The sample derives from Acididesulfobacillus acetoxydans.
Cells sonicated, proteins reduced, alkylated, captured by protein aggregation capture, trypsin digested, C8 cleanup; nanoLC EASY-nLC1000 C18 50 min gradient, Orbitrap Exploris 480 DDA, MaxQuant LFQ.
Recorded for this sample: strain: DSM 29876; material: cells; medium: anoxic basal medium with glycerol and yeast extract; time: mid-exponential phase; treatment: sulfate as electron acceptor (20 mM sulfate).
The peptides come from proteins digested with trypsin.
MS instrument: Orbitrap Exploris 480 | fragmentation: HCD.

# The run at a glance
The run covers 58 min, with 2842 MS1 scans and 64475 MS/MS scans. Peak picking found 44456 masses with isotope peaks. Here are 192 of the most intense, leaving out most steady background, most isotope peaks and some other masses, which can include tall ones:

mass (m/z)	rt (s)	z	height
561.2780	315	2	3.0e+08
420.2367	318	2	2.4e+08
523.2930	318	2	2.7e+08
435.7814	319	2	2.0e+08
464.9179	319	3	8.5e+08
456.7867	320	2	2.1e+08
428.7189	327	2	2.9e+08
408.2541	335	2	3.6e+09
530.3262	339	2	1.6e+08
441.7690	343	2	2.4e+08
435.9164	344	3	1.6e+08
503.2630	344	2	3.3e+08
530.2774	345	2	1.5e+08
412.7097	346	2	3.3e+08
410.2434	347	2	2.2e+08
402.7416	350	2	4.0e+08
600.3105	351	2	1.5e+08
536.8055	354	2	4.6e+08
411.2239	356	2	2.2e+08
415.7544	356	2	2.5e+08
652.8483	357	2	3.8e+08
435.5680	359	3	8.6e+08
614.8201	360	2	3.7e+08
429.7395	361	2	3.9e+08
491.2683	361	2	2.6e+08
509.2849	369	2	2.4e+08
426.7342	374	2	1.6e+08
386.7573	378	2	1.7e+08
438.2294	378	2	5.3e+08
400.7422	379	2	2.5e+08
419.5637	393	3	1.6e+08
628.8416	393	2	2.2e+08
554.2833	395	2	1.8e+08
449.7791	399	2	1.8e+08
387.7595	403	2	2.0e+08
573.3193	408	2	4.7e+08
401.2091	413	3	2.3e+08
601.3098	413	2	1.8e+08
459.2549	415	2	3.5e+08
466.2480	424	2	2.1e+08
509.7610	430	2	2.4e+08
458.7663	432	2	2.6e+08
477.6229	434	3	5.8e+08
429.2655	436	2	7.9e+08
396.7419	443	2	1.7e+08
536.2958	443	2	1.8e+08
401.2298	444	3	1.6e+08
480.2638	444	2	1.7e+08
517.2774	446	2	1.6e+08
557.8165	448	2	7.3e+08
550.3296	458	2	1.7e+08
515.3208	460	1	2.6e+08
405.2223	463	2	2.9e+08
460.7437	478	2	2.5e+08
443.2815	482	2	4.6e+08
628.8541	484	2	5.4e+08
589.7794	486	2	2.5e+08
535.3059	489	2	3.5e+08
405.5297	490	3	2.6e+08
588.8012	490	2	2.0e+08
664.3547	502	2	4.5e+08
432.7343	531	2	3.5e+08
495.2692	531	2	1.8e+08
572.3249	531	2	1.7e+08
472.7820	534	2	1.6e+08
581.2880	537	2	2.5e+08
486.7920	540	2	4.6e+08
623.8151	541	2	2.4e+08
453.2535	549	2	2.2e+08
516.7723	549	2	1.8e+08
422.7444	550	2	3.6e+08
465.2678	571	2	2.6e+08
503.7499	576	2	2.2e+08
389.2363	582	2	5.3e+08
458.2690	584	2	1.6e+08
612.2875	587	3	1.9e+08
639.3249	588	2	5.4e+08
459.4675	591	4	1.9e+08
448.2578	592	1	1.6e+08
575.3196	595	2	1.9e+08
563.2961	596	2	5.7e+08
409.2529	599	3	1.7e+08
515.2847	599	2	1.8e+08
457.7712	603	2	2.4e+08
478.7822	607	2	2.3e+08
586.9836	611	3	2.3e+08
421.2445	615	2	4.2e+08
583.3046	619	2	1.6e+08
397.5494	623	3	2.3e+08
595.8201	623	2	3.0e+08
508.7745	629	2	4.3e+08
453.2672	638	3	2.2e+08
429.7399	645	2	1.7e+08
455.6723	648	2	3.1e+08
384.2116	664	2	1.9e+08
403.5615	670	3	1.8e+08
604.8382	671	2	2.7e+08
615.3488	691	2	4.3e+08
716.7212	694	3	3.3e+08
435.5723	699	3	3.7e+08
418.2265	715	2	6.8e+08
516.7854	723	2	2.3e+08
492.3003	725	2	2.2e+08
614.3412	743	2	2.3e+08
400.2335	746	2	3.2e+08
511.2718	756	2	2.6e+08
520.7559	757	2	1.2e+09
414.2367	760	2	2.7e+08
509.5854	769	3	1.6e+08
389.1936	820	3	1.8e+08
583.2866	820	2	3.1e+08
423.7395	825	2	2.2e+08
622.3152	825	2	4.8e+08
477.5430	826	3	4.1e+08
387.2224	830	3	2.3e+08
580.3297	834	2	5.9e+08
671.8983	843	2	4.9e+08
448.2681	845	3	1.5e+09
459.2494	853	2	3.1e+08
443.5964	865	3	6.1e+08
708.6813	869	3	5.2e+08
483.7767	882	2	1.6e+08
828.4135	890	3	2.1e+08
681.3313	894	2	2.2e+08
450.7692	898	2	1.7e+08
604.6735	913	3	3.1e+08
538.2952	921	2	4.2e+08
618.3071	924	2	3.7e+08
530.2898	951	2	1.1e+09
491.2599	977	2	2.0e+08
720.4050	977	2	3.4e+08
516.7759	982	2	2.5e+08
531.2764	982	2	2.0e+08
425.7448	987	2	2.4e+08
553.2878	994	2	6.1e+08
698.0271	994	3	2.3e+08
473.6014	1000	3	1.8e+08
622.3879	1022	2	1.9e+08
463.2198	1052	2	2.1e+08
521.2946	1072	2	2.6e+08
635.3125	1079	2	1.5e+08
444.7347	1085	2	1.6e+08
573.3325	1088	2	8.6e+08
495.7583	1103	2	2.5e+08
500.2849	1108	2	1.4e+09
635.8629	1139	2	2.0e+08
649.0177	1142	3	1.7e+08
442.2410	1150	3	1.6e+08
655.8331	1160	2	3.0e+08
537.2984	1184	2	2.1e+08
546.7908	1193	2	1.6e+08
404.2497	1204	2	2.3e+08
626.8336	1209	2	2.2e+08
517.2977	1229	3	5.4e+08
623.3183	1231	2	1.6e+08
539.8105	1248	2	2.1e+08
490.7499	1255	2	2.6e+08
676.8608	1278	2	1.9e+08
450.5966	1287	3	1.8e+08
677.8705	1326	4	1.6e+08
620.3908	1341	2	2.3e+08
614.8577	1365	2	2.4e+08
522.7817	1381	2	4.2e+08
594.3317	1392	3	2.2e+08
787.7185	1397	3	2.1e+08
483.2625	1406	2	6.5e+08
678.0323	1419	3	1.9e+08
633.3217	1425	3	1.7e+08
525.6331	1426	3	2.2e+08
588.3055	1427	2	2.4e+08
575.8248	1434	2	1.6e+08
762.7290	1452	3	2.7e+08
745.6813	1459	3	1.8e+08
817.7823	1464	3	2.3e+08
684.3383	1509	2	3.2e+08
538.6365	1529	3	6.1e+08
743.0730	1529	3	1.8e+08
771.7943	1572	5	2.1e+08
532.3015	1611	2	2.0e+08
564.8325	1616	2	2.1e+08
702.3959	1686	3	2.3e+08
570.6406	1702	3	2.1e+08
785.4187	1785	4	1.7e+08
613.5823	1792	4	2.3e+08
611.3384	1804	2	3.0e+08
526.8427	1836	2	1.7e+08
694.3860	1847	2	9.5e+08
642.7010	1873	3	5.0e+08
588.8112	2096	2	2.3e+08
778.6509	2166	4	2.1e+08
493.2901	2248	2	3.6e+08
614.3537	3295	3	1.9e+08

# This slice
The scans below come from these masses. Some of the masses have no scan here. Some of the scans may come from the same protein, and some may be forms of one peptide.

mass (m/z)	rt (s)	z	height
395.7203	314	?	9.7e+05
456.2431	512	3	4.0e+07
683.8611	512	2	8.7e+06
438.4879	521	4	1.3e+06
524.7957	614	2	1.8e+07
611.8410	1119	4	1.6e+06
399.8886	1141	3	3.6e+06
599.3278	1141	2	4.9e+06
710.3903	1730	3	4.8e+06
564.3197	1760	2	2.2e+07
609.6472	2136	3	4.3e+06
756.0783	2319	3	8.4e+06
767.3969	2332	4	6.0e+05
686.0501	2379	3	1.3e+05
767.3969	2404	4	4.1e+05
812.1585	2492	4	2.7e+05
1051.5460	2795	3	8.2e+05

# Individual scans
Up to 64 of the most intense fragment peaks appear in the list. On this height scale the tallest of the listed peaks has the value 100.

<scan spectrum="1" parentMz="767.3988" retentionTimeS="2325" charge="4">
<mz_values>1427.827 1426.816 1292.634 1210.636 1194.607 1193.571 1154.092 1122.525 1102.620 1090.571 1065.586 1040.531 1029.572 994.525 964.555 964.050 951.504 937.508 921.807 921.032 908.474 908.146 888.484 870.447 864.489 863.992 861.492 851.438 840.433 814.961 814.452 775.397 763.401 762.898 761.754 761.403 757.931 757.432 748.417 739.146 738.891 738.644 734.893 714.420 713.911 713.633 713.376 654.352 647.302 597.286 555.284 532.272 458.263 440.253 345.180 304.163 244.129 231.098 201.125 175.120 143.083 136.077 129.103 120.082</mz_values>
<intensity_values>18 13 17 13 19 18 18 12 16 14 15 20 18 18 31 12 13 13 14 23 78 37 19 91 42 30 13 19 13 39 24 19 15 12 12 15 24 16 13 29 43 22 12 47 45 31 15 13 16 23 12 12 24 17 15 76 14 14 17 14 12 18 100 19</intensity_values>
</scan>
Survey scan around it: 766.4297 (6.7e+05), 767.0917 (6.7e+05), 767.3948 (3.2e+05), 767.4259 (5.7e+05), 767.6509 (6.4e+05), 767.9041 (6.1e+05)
Fragment matches:
  175.120 y1
  304.163 y2
  532.272 y4
  647.302 y5
  775.397 y6
  888.484 y7
  851.438 y22 3+
  870.447 y23 3+
  908.146 y24 3+
  713.376 y25 4+
  738.644 y26 4+
  345.180 b3
  458.263 b4
  734.893 b13 2+
  840.433 b15 2+
  1040.531 b19 2+
  1210.636 b22 2+
  921.807 b25 3+
  1090.571 y19-NH3 2+
  440.253 b4-H2O
  762.898 precursor-H2O 4+
  713.633 y25 4+ M+1
  738.891 y26 4+ M+1
  739.146 y26 4+ M+2
  908.474 y24 3+ M+1
Likeliest peptide: DTKLGPEEITRDIPNVGEDVLKDLDER (confidence 0.90)

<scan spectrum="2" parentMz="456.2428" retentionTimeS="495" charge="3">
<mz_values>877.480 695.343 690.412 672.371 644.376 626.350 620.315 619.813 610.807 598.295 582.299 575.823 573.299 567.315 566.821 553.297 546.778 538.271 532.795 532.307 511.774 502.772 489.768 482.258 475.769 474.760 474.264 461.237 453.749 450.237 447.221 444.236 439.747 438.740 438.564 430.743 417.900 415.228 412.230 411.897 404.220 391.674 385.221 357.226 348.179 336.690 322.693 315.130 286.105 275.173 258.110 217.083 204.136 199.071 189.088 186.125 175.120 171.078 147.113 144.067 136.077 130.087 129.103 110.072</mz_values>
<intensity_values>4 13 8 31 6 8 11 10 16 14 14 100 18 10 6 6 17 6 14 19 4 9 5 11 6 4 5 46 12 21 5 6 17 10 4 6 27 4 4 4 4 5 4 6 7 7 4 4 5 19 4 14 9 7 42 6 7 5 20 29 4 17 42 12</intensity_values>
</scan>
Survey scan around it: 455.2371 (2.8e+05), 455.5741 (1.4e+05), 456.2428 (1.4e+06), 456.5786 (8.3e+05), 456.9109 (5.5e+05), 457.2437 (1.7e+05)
Fragment matches:
  147.113 y1
  204.136 y2
  275.173 y3
  404.220 y4
  461.237 y5
  598.295 y6
  695.343 y7
  348.179 y7 2+
  475.769 y9 2+
  532.307 y10 2+
  575.823 y11 2+
  626.350 y12 2+
  417.900 y12 3+
  217.083 b2
  573.299 b5
  672.371 b6
  336.690 b6 2+
  385.221 b7 2+
  453.749 b8 2+
  482.258 b9 2+
  546.778 b10 2+
  582.299 b11 2+
  610.807 b12 2+
  129.103 y1-H2O
  130.087 y1-NH3
  186.125 y2-H2O
  566.821 y11-H2O 2+
  567.315 y11-NH3 2+
  199.071 b2-H2O
  286.105 b3-H2O
  538.271 b10-NH3 2+
  189.088 a2
  644.376 a6
  450.237 precursor-H2O 3+
  258.110 int(GEA)
  315.130 int(GEAG)
  357.226 int(SLR)
  110.072 immonium H
Likeliest peptide: DTSLRVPHGEAGK (confidence 0.99)

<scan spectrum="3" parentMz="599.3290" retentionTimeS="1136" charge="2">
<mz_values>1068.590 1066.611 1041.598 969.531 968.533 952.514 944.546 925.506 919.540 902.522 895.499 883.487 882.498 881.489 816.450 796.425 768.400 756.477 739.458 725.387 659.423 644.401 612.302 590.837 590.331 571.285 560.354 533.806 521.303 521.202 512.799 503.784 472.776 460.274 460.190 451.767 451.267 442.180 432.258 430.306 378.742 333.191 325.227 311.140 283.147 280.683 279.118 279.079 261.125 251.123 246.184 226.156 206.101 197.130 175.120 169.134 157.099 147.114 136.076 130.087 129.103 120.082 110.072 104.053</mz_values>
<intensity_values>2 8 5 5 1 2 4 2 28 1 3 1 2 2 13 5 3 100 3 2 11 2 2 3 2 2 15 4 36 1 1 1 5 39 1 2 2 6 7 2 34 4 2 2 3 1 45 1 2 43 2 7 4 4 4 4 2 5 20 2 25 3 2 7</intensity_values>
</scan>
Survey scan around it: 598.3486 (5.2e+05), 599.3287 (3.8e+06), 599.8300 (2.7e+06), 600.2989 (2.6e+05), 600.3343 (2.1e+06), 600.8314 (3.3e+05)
Fragment matches:
  175.120 y1
  333.191 y3
  432.258 y4
  560.354 y5
  280.683 y5 2+
  659.423 y6
  756.477 y7
  378.742 y7 2+
  919.540 y8
  460.274 y8 2+
  1066.611 y9
  533.806 y9 2+
  279.118 b2
  442.180 b3
  902.522 y8-NH3
  451.267 y8-H2O 2+
  251.123 a2
  129.103 int(VG-CO)
  157.099 int(VG)
  169.134 int(PV-CO)
  197.130 int(PV)
  261.125 int(YP)
  283.147 int(FY-CO)
  311.140 int(FY)
  325.227 int(PVK)
  104.053 immonium M
  120.082 immonium F
  136.076 immonium Y
  451.767 y8-H2O 2+ M+1
Likeliest peptide: MFYPVKVGTR (confidence 0.99)

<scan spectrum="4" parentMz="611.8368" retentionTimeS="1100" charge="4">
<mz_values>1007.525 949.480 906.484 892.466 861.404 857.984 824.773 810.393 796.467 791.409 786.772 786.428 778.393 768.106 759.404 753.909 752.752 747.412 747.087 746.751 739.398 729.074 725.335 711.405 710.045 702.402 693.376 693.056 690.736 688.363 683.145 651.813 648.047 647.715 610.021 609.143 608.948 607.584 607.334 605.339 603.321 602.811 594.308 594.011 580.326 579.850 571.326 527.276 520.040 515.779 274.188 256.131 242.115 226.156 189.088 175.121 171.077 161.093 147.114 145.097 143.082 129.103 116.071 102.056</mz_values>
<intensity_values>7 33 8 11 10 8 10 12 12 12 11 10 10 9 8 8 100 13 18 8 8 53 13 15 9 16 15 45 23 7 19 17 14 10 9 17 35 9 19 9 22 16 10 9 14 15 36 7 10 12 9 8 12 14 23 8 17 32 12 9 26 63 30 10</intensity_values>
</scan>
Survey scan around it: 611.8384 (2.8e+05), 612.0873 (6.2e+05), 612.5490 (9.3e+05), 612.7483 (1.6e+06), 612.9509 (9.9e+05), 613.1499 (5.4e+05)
Fragment matches:
  147.114 y1
  579.850 y10 2+
  857.984 y15 2+
  610.021 y16 3+
  647.715 y17 3+
  690.736 y18 3+
  729.074 y19 3+
  752.752 y20 3+
  786.428 y21 3+
  189.088 b2
  129.103 y1-H2O
  171.077 b2-H2O
  242.115 b3-H2O
  949.480 b18-H2O 2+
  161.093 a2
  607.334 precursor-H2O 4+
  607.584 precursor-NH3 4+
  102.056 immonium E
  648.047 y17 3+ M+1
Likeliest peptide: STADEIIIRGDDGTTQKNRLLK (confidence 0.90)

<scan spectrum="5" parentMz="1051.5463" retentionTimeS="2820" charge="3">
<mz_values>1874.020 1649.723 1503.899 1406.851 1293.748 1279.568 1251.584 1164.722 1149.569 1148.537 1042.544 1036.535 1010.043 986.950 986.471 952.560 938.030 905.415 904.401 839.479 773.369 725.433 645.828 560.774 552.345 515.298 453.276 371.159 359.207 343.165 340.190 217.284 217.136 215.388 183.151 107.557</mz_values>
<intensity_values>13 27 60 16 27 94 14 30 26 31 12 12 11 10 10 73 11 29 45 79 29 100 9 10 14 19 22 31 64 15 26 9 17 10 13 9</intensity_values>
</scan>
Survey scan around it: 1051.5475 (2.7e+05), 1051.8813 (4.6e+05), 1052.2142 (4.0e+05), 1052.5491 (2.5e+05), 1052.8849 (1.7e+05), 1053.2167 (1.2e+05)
Fragment matches:
  359.207 y3
  515.298 y5
  725.433 y7
  839.479 y8
  952.560 y9
  1164.722 y11
  1293.748 y12
  1406.851 y13
  1503.899 y14
  1874.020 y18
  773.369 b6
  904.401 b7
  1148.537 b9
  1279.568 b10
  1649.723 b14
  217.136 a2
  1251.584 a10
  340.190 int(PIE)
  371.159 int(PDGT)
  453.276 int(PIEI)
  552.345 int(PIEIV)
Likeliest peptide: IMRQEDMPFMPDGTPIEIVLNPLGVPSR (confidence 0.90)

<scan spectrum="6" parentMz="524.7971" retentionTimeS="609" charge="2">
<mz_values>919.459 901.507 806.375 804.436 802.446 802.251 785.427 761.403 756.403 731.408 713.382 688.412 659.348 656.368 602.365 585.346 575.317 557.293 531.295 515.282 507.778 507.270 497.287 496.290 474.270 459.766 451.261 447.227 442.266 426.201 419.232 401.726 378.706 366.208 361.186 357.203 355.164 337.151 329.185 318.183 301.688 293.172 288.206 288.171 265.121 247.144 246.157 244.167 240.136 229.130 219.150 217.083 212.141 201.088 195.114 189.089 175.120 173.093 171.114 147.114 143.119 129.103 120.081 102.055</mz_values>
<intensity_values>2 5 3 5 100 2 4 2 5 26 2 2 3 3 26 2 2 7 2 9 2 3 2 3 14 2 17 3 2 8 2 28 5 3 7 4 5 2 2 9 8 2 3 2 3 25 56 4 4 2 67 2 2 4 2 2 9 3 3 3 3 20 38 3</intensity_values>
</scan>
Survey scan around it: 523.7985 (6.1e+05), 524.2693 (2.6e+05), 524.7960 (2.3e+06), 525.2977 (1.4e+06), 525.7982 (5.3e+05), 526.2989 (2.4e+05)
Fragment matches:
  175.120 y1
  246.157 y2
  361.186 y3
  474.270 y4
  602.365 y5
  301.688 y5 2+
  731.408 y6
  366.208 y6 2+
  802.446 y7
  401.726 y7 2+
  901.507 y8
  451.261 y8 2+
  247.144 b2
  318.183 b3
  447.227 b4
  575.317 b5
  688.412 b6
  229.130 y2-NH3
  293.172 y5-NH3 2+
  357.203 y6-H2O 2+
  785.427 b7-H2O
  219.150 a2
  419.232 a4
  143.119 int(VA-CO)
  171.114 int(VA)
  173.093 int(AE-CO)
  201.088 int(AE)
  329.185 int(AEK)
  442.266 int(AEKI)
  102.055 immonium E
  120.081 immonium F
Likeliest peptide: FVAEKIDAR (confidence 0.99)

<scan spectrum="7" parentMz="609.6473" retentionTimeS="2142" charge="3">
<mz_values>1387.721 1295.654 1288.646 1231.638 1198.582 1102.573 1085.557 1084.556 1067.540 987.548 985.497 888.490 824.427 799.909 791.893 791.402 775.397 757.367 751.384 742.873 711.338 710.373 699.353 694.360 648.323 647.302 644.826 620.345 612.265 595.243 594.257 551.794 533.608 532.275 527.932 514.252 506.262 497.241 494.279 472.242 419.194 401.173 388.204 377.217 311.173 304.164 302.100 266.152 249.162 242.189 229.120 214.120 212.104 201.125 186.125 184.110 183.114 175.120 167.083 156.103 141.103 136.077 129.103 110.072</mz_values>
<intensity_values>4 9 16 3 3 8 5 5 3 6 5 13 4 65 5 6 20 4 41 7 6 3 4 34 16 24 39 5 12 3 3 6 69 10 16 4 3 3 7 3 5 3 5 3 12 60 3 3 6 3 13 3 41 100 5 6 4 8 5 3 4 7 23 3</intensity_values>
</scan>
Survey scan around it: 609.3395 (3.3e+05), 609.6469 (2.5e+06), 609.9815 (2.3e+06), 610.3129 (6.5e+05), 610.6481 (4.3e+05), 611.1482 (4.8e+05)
Compared with scan 1, the neutral mass is about 1239.65 Da lighter. The peaks in common include that scan's y1, y2, y4, y5, y6 and y7.
Fragment matches:
  175.120 y1
  304.164 y2
  419.194 y3
  532.275 y4
  647.302 y5
  775.397 y6
  388.204 y6 2+
  888.490 y7
  987.548 y8
  494.279 y8 2+
  1102.573 y9
  551.794 y9 2+
  1288.646 y11
  644.826 y11 2+
  1387.721 y12
  694.360 y12 2+
  751.384 y13 2+
  799.909 y14 2+
  533.608 y14 3+
  229.120 b2
  1295.654 b12
  1085.557 y9-NH3
  742.873 y13-NH3 2+
  791.402 y14-NH3 2+
  201.125 a2
  184.110 int(PN-CO)
  186.125 int(NV-CO)
  212.104 int(PN)
  214.120 int(NV)
  242.189 int(LK)
  302.100 int(GED)
  311.173 int(PNV)
  472.242 int(KDLD)
  497.241 int(PNVGE)
  612.265 int(PNVGED)
Likeliest peptide: DIPNVGEDVLKDLDER (confidence 0.99)

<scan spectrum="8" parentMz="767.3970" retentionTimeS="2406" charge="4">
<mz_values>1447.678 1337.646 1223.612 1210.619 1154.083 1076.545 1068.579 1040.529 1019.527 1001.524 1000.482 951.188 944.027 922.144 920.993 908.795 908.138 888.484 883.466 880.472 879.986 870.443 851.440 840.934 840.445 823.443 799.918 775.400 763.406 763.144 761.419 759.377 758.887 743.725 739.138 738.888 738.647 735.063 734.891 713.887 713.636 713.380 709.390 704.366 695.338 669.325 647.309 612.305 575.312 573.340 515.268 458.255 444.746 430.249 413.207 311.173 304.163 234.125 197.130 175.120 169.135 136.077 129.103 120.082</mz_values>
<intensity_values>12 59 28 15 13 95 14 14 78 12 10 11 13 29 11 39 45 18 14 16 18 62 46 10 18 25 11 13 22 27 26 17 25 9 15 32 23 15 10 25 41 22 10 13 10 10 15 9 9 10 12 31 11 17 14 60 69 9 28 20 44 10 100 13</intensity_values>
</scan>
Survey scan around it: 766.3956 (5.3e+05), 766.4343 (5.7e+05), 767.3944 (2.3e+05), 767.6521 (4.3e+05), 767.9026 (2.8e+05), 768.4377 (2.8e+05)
Same precursor as scan 1. Recurring here: that scan's y5, y6, y7, y22 3+, y23 3+, y24 3+, y25 4+ and y26 4+.
Fragment matches:
  175.120 y1
  304.163 y2
  647.309 y5
  775.400 y6
  888.484 y7
  444.746 y7 2+
  799.918 y14 2+
  851.440 y22 3+
  870.443 y23 3+
  908.138 y24 3+
  713.380 y25 4+
  738.647 y26 4+
  458.255 b4
  734.891 b13 2+
  840.445 b15 2+
  1040.529 b19 2+
  883.466 b24 3+
  1223.612 b11-NH3
  763.144 precursor-NH3 4+
  311.173 int(PNV)
  713.636 y25 4+ M+1
  713.887 y25 4+ M+2
Likeliest peptide: DTKLGPEEITRDIPNVGEDVLKDLDER (confidence 0.90)

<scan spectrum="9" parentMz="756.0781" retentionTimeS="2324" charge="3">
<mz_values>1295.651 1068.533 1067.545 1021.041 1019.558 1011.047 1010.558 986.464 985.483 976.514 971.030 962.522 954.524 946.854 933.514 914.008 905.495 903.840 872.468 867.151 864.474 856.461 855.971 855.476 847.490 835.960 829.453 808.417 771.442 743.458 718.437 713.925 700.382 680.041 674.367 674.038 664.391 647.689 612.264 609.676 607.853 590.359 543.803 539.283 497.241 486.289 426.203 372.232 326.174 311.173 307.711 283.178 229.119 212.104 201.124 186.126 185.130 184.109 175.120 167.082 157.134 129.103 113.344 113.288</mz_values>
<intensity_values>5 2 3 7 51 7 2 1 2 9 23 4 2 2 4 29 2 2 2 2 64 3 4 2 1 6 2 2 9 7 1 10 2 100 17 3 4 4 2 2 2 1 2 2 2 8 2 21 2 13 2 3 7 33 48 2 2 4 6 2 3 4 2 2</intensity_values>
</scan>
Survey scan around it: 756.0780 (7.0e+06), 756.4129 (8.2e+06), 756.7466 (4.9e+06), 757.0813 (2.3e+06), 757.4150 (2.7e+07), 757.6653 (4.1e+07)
Compared with scan 7, the neutral mass is about 439.29 Da heavier. Shared peaks include scan 7's b2, b12 and y1. Shifted by that mass, divided by the ion's charge: that scan's y2 to 743.458 (y6 here), y6 2+ to 607.853 (y10 2+ here), y8 2+ to 713.925 (y12 2+ here), y9 2+ to 771.442 (y13 2+ here), y11 2+ to 864.474 (y15 2+ here).
Fragment matches:
  175.120 y1
  307.711 y5 2+
  743.458 y6
  372.232 y6 2+
  486.289 y8 2+
  543.803 y9 2+
  607.853 y10 2+
  664.391 y11 2+
  713.925 y12 2+
  771.442 y13 2+
  835.960 y14 2+
  864.474 y15 2+
  914.008 y16 2+
  971.030 y17 2+
  647.689 y17 3+
  1019.558 y18 2+
  680.041 y18 3+
  229.119 b2
  326.174 b3
  539.283 b5
  1295.651 b12
  855.476 y15-H2O 2+
  855.971 y15-NH3 2+
  905.495 y16-NH3 2+
  962.522 y17-NH3 2+
  1010.558 y18-H2O 2+
  1011.047 y18-NH3 2+
  201.124 a2
  184.109 int(PN-CO)
  212.104 int(PN)
  311.173 int(PNV)
  497.241 int(PNVGE)
  612.264 int(PNVGED)
Likeliest peptide: DIPNVGEDVLKDLDERGIIR (confidence 0.99)

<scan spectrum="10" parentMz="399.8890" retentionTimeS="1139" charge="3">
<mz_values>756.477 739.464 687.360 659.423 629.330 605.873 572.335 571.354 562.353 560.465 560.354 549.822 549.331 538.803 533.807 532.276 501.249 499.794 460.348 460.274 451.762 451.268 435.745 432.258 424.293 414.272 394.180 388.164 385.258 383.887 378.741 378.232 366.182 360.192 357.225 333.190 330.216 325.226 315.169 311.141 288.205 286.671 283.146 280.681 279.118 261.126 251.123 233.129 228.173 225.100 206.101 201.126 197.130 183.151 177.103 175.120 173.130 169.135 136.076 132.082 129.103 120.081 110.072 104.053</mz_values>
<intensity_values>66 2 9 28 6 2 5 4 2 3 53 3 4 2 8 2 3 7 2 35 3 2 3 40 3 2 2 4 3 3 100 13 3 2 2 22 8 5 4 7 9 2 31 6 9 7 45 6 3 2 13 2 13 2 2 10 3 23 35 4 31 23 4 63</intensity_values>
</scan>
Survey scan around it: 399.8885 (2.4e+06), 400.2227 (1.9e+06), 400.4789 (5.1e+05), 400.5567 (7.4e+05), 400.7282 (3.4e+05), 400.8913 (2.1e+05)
Same neutral mass as scan 3, at another charge and at about the same time. The peaks in common include that scan's y4, y5, y5 2+, y6, y7, y7 2+, y8 2+ and y9 2+.
Fragment matches:
  175.120 y1
  333.190 y3
  432.258 y4
  560.354 y5
  280.681 y5 2+
  659.423 y6
  330.216 y6 2+
  756.477 y7
  378.741 y7 2+
  460.274 y8 2+
  533.807 y9 2+
  279.118 b2
  451.268 y8-H2O 2+
  451.762 y8-NH3 2+
  251.123 a2
  169.135 int(PV-CO)
  197.130 int(PV)
  228.173 int(VK)
  233.129 int(YP-CO)
  261.126 int(YP)
  283.146 int(FY-CO)
  311.141 int(FY)
  325.226 int(PVK)
  360.192 int(YPV)
  424.293 int(PVKV)
  104.053 immonium M
  120.081 immonium F
  136.076 immonium Y
Likeliest peptide: MFYPVKVGTR (confidence 0.99)

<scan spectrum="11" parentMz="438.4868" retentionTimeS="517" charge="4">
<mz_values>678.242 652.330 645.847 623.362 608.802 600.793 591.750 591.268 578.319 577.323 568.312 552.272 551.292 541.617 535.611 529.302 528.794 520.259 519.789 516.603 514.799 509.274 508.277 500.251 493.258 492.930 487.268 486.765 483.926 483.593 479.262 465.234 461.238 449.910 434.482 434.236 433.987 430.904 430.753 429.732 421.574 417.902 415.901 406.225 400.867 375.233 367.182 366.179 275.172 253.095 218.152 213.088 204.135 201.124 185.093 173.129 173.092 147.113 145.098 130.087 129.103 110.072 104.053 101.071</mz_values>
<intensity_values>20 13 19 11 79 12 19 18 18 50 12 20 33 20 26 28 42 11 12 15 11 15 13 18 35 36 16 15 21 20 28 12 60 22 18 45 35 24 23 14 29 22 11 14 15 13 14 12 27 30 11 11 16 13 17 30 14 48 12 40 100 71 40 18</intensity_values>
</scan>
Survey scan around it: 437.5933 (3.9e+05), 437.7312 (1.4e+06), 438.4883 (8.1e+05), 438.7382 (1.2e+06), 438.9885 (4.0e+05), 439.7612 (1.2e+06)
Relative to scan 2, this peptide measures about 384.21 Da heavier. Recurring here: scan 2's y1, y2, y3, y5 and y12 3+. Moved by the same mass, divided by the ion's charge: scan 2's b6 2+ to 528.794 (b9 2+ here), b7 2+ to 577.323 (b10 2+ here), b8 2+ to 645.847 (b11 2+ here).
Fragment matches:
  147.113 y1
  204.135 y2
  275.172 y3
  461.238 y5
  417.902 y12 3+
  508.277 y14 3+
  406.225 y15 4+
  500.251 b4
  479.262 b8 2+
  528.794 b9 2+
  577.323 b10 2+
  645.847 b11 2+
  430.904 b11 3+
  449.910 b12 3+
  492.930 b13 3+
  516.603 b14 3+
  535.611 b15 3+
  129.103 y1-H2O
  130.087 y1-NH3
  519.789 b9-H2O 2+
  568.312 b10-H2O 2+
  201.124 a2
  433.987 precursor-H2O 4+
  110.072 immonium H
  434.236 precursor-H2O 4+ M+1
Likeliest peptide: EVRDTSLRVPHGEAGK (confidence 0.99)

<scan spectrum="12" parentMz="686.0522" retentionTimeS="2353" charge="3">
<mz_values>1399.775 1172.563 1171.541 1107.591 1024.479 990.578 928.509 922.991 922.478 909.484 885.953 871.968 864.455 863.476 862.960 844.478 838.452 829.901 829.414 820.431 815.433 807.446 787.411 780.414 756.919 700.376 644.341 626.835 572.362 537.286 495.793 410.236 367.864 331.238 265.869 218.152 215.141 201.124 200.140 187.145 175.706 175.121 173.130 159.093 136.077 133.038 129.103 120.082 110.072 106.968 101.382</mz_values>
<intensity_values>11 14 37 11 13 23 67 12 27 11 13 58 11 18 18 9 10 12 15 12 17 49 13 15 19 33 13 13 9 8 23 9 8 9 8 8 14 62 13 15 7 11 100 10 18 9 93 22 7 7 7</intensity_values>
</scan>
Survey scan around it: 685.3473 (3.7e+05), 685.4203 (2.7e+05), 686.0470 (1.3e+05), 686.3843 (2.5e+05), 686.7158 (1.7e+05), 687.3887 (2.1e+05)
Fragment matches:
  218.152 y2
  331.238 y3
  990.578 y8
  495.793 y8 2+
  626.835 y10 2+
  700.376 y11 2+
  756.919 y12 2+
  807.446 y13 2+
  871.968 y14 2+
  928.509 y15 2+
  201.124 b2
  129.103 y1-H2O
  200.140 y2-H2O
  862.960 y14-H2O 2+
  173.130 a2
  187.145 int(TL-CO)
  215.141 int(TL)
  120.082 immonium F
  136.077 immonium Y
Likeliest peptide: SLLETLFFDPKRYDLAK (confidence 0.90)

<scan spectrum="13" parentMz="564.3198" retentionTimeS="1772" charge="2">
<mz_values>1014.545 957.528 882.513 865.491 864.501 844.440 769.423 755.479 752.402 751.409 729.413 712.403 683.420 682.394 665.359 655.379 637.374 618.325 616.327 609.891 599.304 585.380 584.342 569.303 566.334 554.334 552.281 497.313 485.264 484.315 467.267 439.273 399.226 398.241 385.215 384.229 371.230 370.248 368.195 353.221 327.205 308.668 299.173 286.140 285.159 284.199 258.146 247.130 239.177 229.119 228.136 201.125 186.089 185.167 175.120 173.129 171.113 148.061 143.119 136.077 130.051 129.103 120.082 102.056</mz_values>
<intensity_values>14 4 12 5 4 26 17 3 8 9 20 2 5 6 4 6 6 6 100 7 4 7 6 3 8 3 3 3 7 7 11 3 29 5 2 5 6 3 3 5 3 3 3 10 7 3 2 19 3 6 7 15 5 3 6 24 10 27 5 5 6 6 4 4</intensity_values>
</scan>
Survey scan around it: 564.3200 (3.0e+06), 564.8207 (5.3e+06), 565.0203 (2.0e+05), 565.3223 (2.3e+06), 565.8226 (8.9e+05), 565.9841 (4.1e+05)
Fragment matches:
  175.120 y1
  616.327 y5
  308.668 y5 2+
  729.413 y6
  844.440 y7
  957.528 y8
  1014.545 y9
  171.113 b2
  284.199 b3
  399.226 b4
  599.304 y5-NH3
  143.119 a2
  371.230 a4
  286.140 int(GLD)
Likeliest peptide: LGLDIPMNVR (confidence 0.99)

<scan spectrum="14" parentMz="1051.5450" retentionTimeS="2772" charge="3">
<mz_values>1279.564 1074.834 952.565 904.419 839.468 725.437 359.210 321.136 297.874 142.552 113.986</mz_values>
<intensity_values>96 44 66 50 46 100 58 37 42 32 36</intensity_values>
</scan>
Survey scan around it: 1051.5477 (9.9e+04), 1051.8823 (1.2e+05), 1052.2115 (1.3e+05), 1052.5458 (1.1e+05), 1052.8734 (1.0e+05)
Same precursor as scan 5. The peaks in common include that scan's b7, b10, y3, y7, y8 and y9.
Fragment matches:
  359.210 y3
  725.437 y7
  839.468 y8
  952.565 y9
  904.419 b7
  1279.564 b10
Likeliest peptide: IMRQEDMPFMPDGTPIEIVLNPLGVPSR (confidence 0.60)

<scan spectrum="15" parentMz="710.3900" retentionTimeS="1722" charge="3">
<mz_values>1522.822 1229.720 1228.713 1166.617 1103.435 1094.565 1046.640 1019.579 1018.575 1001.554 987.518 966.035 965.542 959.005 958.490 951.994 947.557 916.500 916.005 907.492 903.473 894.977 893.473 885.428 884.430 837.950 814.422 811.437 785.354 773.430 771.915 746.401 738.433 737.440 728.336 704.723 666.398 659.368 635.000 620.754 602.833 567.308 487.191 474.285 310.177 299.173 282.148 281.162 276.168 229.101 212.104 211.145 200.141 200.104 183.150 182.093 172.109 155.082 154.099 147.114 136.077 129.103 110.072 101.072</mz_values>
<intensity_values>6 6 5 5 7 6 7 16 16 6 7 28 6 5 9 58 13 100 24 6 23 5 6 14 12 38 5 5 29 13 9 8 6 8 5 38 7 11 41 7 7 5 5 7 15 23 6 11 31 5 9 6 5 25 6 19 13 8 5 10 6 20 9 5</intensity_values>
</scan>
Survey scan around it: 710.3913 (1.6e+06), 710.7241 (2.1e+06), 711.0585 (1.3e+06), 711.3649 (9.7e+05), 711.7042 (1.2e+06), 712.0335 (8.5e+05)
Fragment matches:
  147.114 y1
  310.177 y2
  728.336 y6
  785.354 y7
  884.430 y8
  1094.565 y10
  916.005 y17 2+
  965.542 y18 2+
  200.104 b2
  299.173 b3
  129.103 y1-H2O
  907.492 y17-NH3 2+
  182.093 b2-H2O
  281.162 b3-H2O
  282.148 b3-NH3
  1018.575 b10-NH3
  1228.713 b12-NH3
  101.072 a1
  172.109 a2
  704.723 precursor-NH3 3+
  666.398 int(PLLRAD)
  136.077 immonium Y
  1019.579 b10-NH3 M+1
  1229.720 b12-NH3 M+1
Likeliest peptide: QAVPLLRADAPLVGTGMEYK (confidence 0.90)

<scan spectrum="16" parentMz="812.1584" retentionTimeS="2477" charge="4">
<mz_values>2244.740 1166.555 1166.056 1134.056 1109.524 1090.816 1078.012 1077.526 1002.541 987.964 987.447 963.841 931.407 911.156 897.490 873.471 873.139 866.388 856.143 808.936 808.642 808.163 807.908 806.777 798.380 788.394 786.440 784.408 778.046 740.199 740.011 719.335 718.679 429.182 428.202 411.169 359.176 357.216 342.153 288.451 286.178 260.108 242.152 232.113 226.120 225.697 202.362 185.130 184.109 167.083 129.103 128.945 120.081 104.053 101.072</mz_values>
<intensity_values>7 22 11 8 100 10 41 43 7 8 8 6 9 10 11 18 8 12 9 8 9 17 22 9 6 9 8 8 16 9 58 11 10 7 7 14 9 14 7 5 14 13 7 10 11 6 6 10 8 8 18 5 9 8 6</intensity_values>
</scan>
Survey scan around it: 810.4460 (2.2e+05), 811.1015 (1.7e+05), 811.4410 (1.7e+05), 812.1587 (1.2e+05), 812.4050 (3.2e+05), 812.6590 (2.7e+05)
Fragment matches:
  866.388 y15 2+
  987.447 y17 2+
  740.011 y19 3+
  1166.056 y20 2+
  260.108 b2
  359.176 b3
  1134.056 y20-CH4SO 2+
  342.153 b3-NH3
  428.202 b4-H2O
  429.182 b4-NH3
  784.408 b8-H2O
  897.490 b9-H2O
  101.072 a1
  232.113 a2
  185.130 int(IA)
  286.178 int(IAT)
  357.216 int(IATA)
  104.053 immonium M
  120.081 immonium F
  1166.555 y20 2+ M+1
Likeliest peptide: QMVSIATALIPFLEHDDANRALM(+15.99)GSNMQR (confidence 0.40); or QMVSIATALIPFLEHDDANRALMGSNM(+15.99)QR (confidence 0.15)

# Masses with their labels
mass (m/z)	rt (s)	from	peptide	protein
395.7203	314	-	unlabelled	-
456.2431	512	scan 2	DTSLRVPHGEAGK	rpoB
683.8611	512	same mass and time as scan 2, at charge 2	DTSLRVPHGEAGK	rpoB
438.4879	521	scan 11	EVRDTSLRVPHGEAGK	rpoB
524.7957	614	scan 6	FVAEKIDAR	rpoB
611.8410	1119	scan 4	STADEIIIRGDDGTTQKNRLLK	rpoB
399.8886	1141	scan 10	MFYPVKVGTR	rpoB
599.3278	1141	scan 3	MFYPVKVGTR	rpoB
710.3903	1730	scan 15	QAVPLLRADAPLVGTGMEYK	rpoB
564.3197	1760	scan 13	LGLDIPMNVR	rpoB
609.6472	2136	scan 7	DIPNVGEDVLKDLDER	rpoB
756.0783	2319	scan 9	DIPNVGEDVLKDLDERGIIR	rpoB
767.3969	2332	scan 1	DTKLGPEEITRDIPNVGEDVLKDLDER	rpoB
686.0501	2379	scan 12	SLLETLFFDPKRYDLAK	rpoB
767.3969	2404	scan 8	DTKLGPEEITRDIPNVGEDVLKDLDER	rpoB
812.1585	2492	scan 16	QMVSIATALIPFLEHDDANRALM(+15.99)GSNMQR (only a guess)	rpoB, if the peptide is right
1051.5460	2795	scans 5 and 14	IMRQEDMPFMPDGTPIEIVLNPLGVPSR	rpoB

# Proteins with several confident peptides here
- Scans 1, 2, 3, 4, 5, 6, 7, 8, 9, 10, 11, 12, 13 and 15: 12 peptides of DNA-directed RNA polymerase subunit beta (rpoB, A0A8S0VVU2). These scans cover residues 1-10, 251-267, 277-286, 499-507, 558-577, 597-618, 705-735, 775-790 and 842-869 of its 1121 residues. Scans 14 and 16 may belong here too.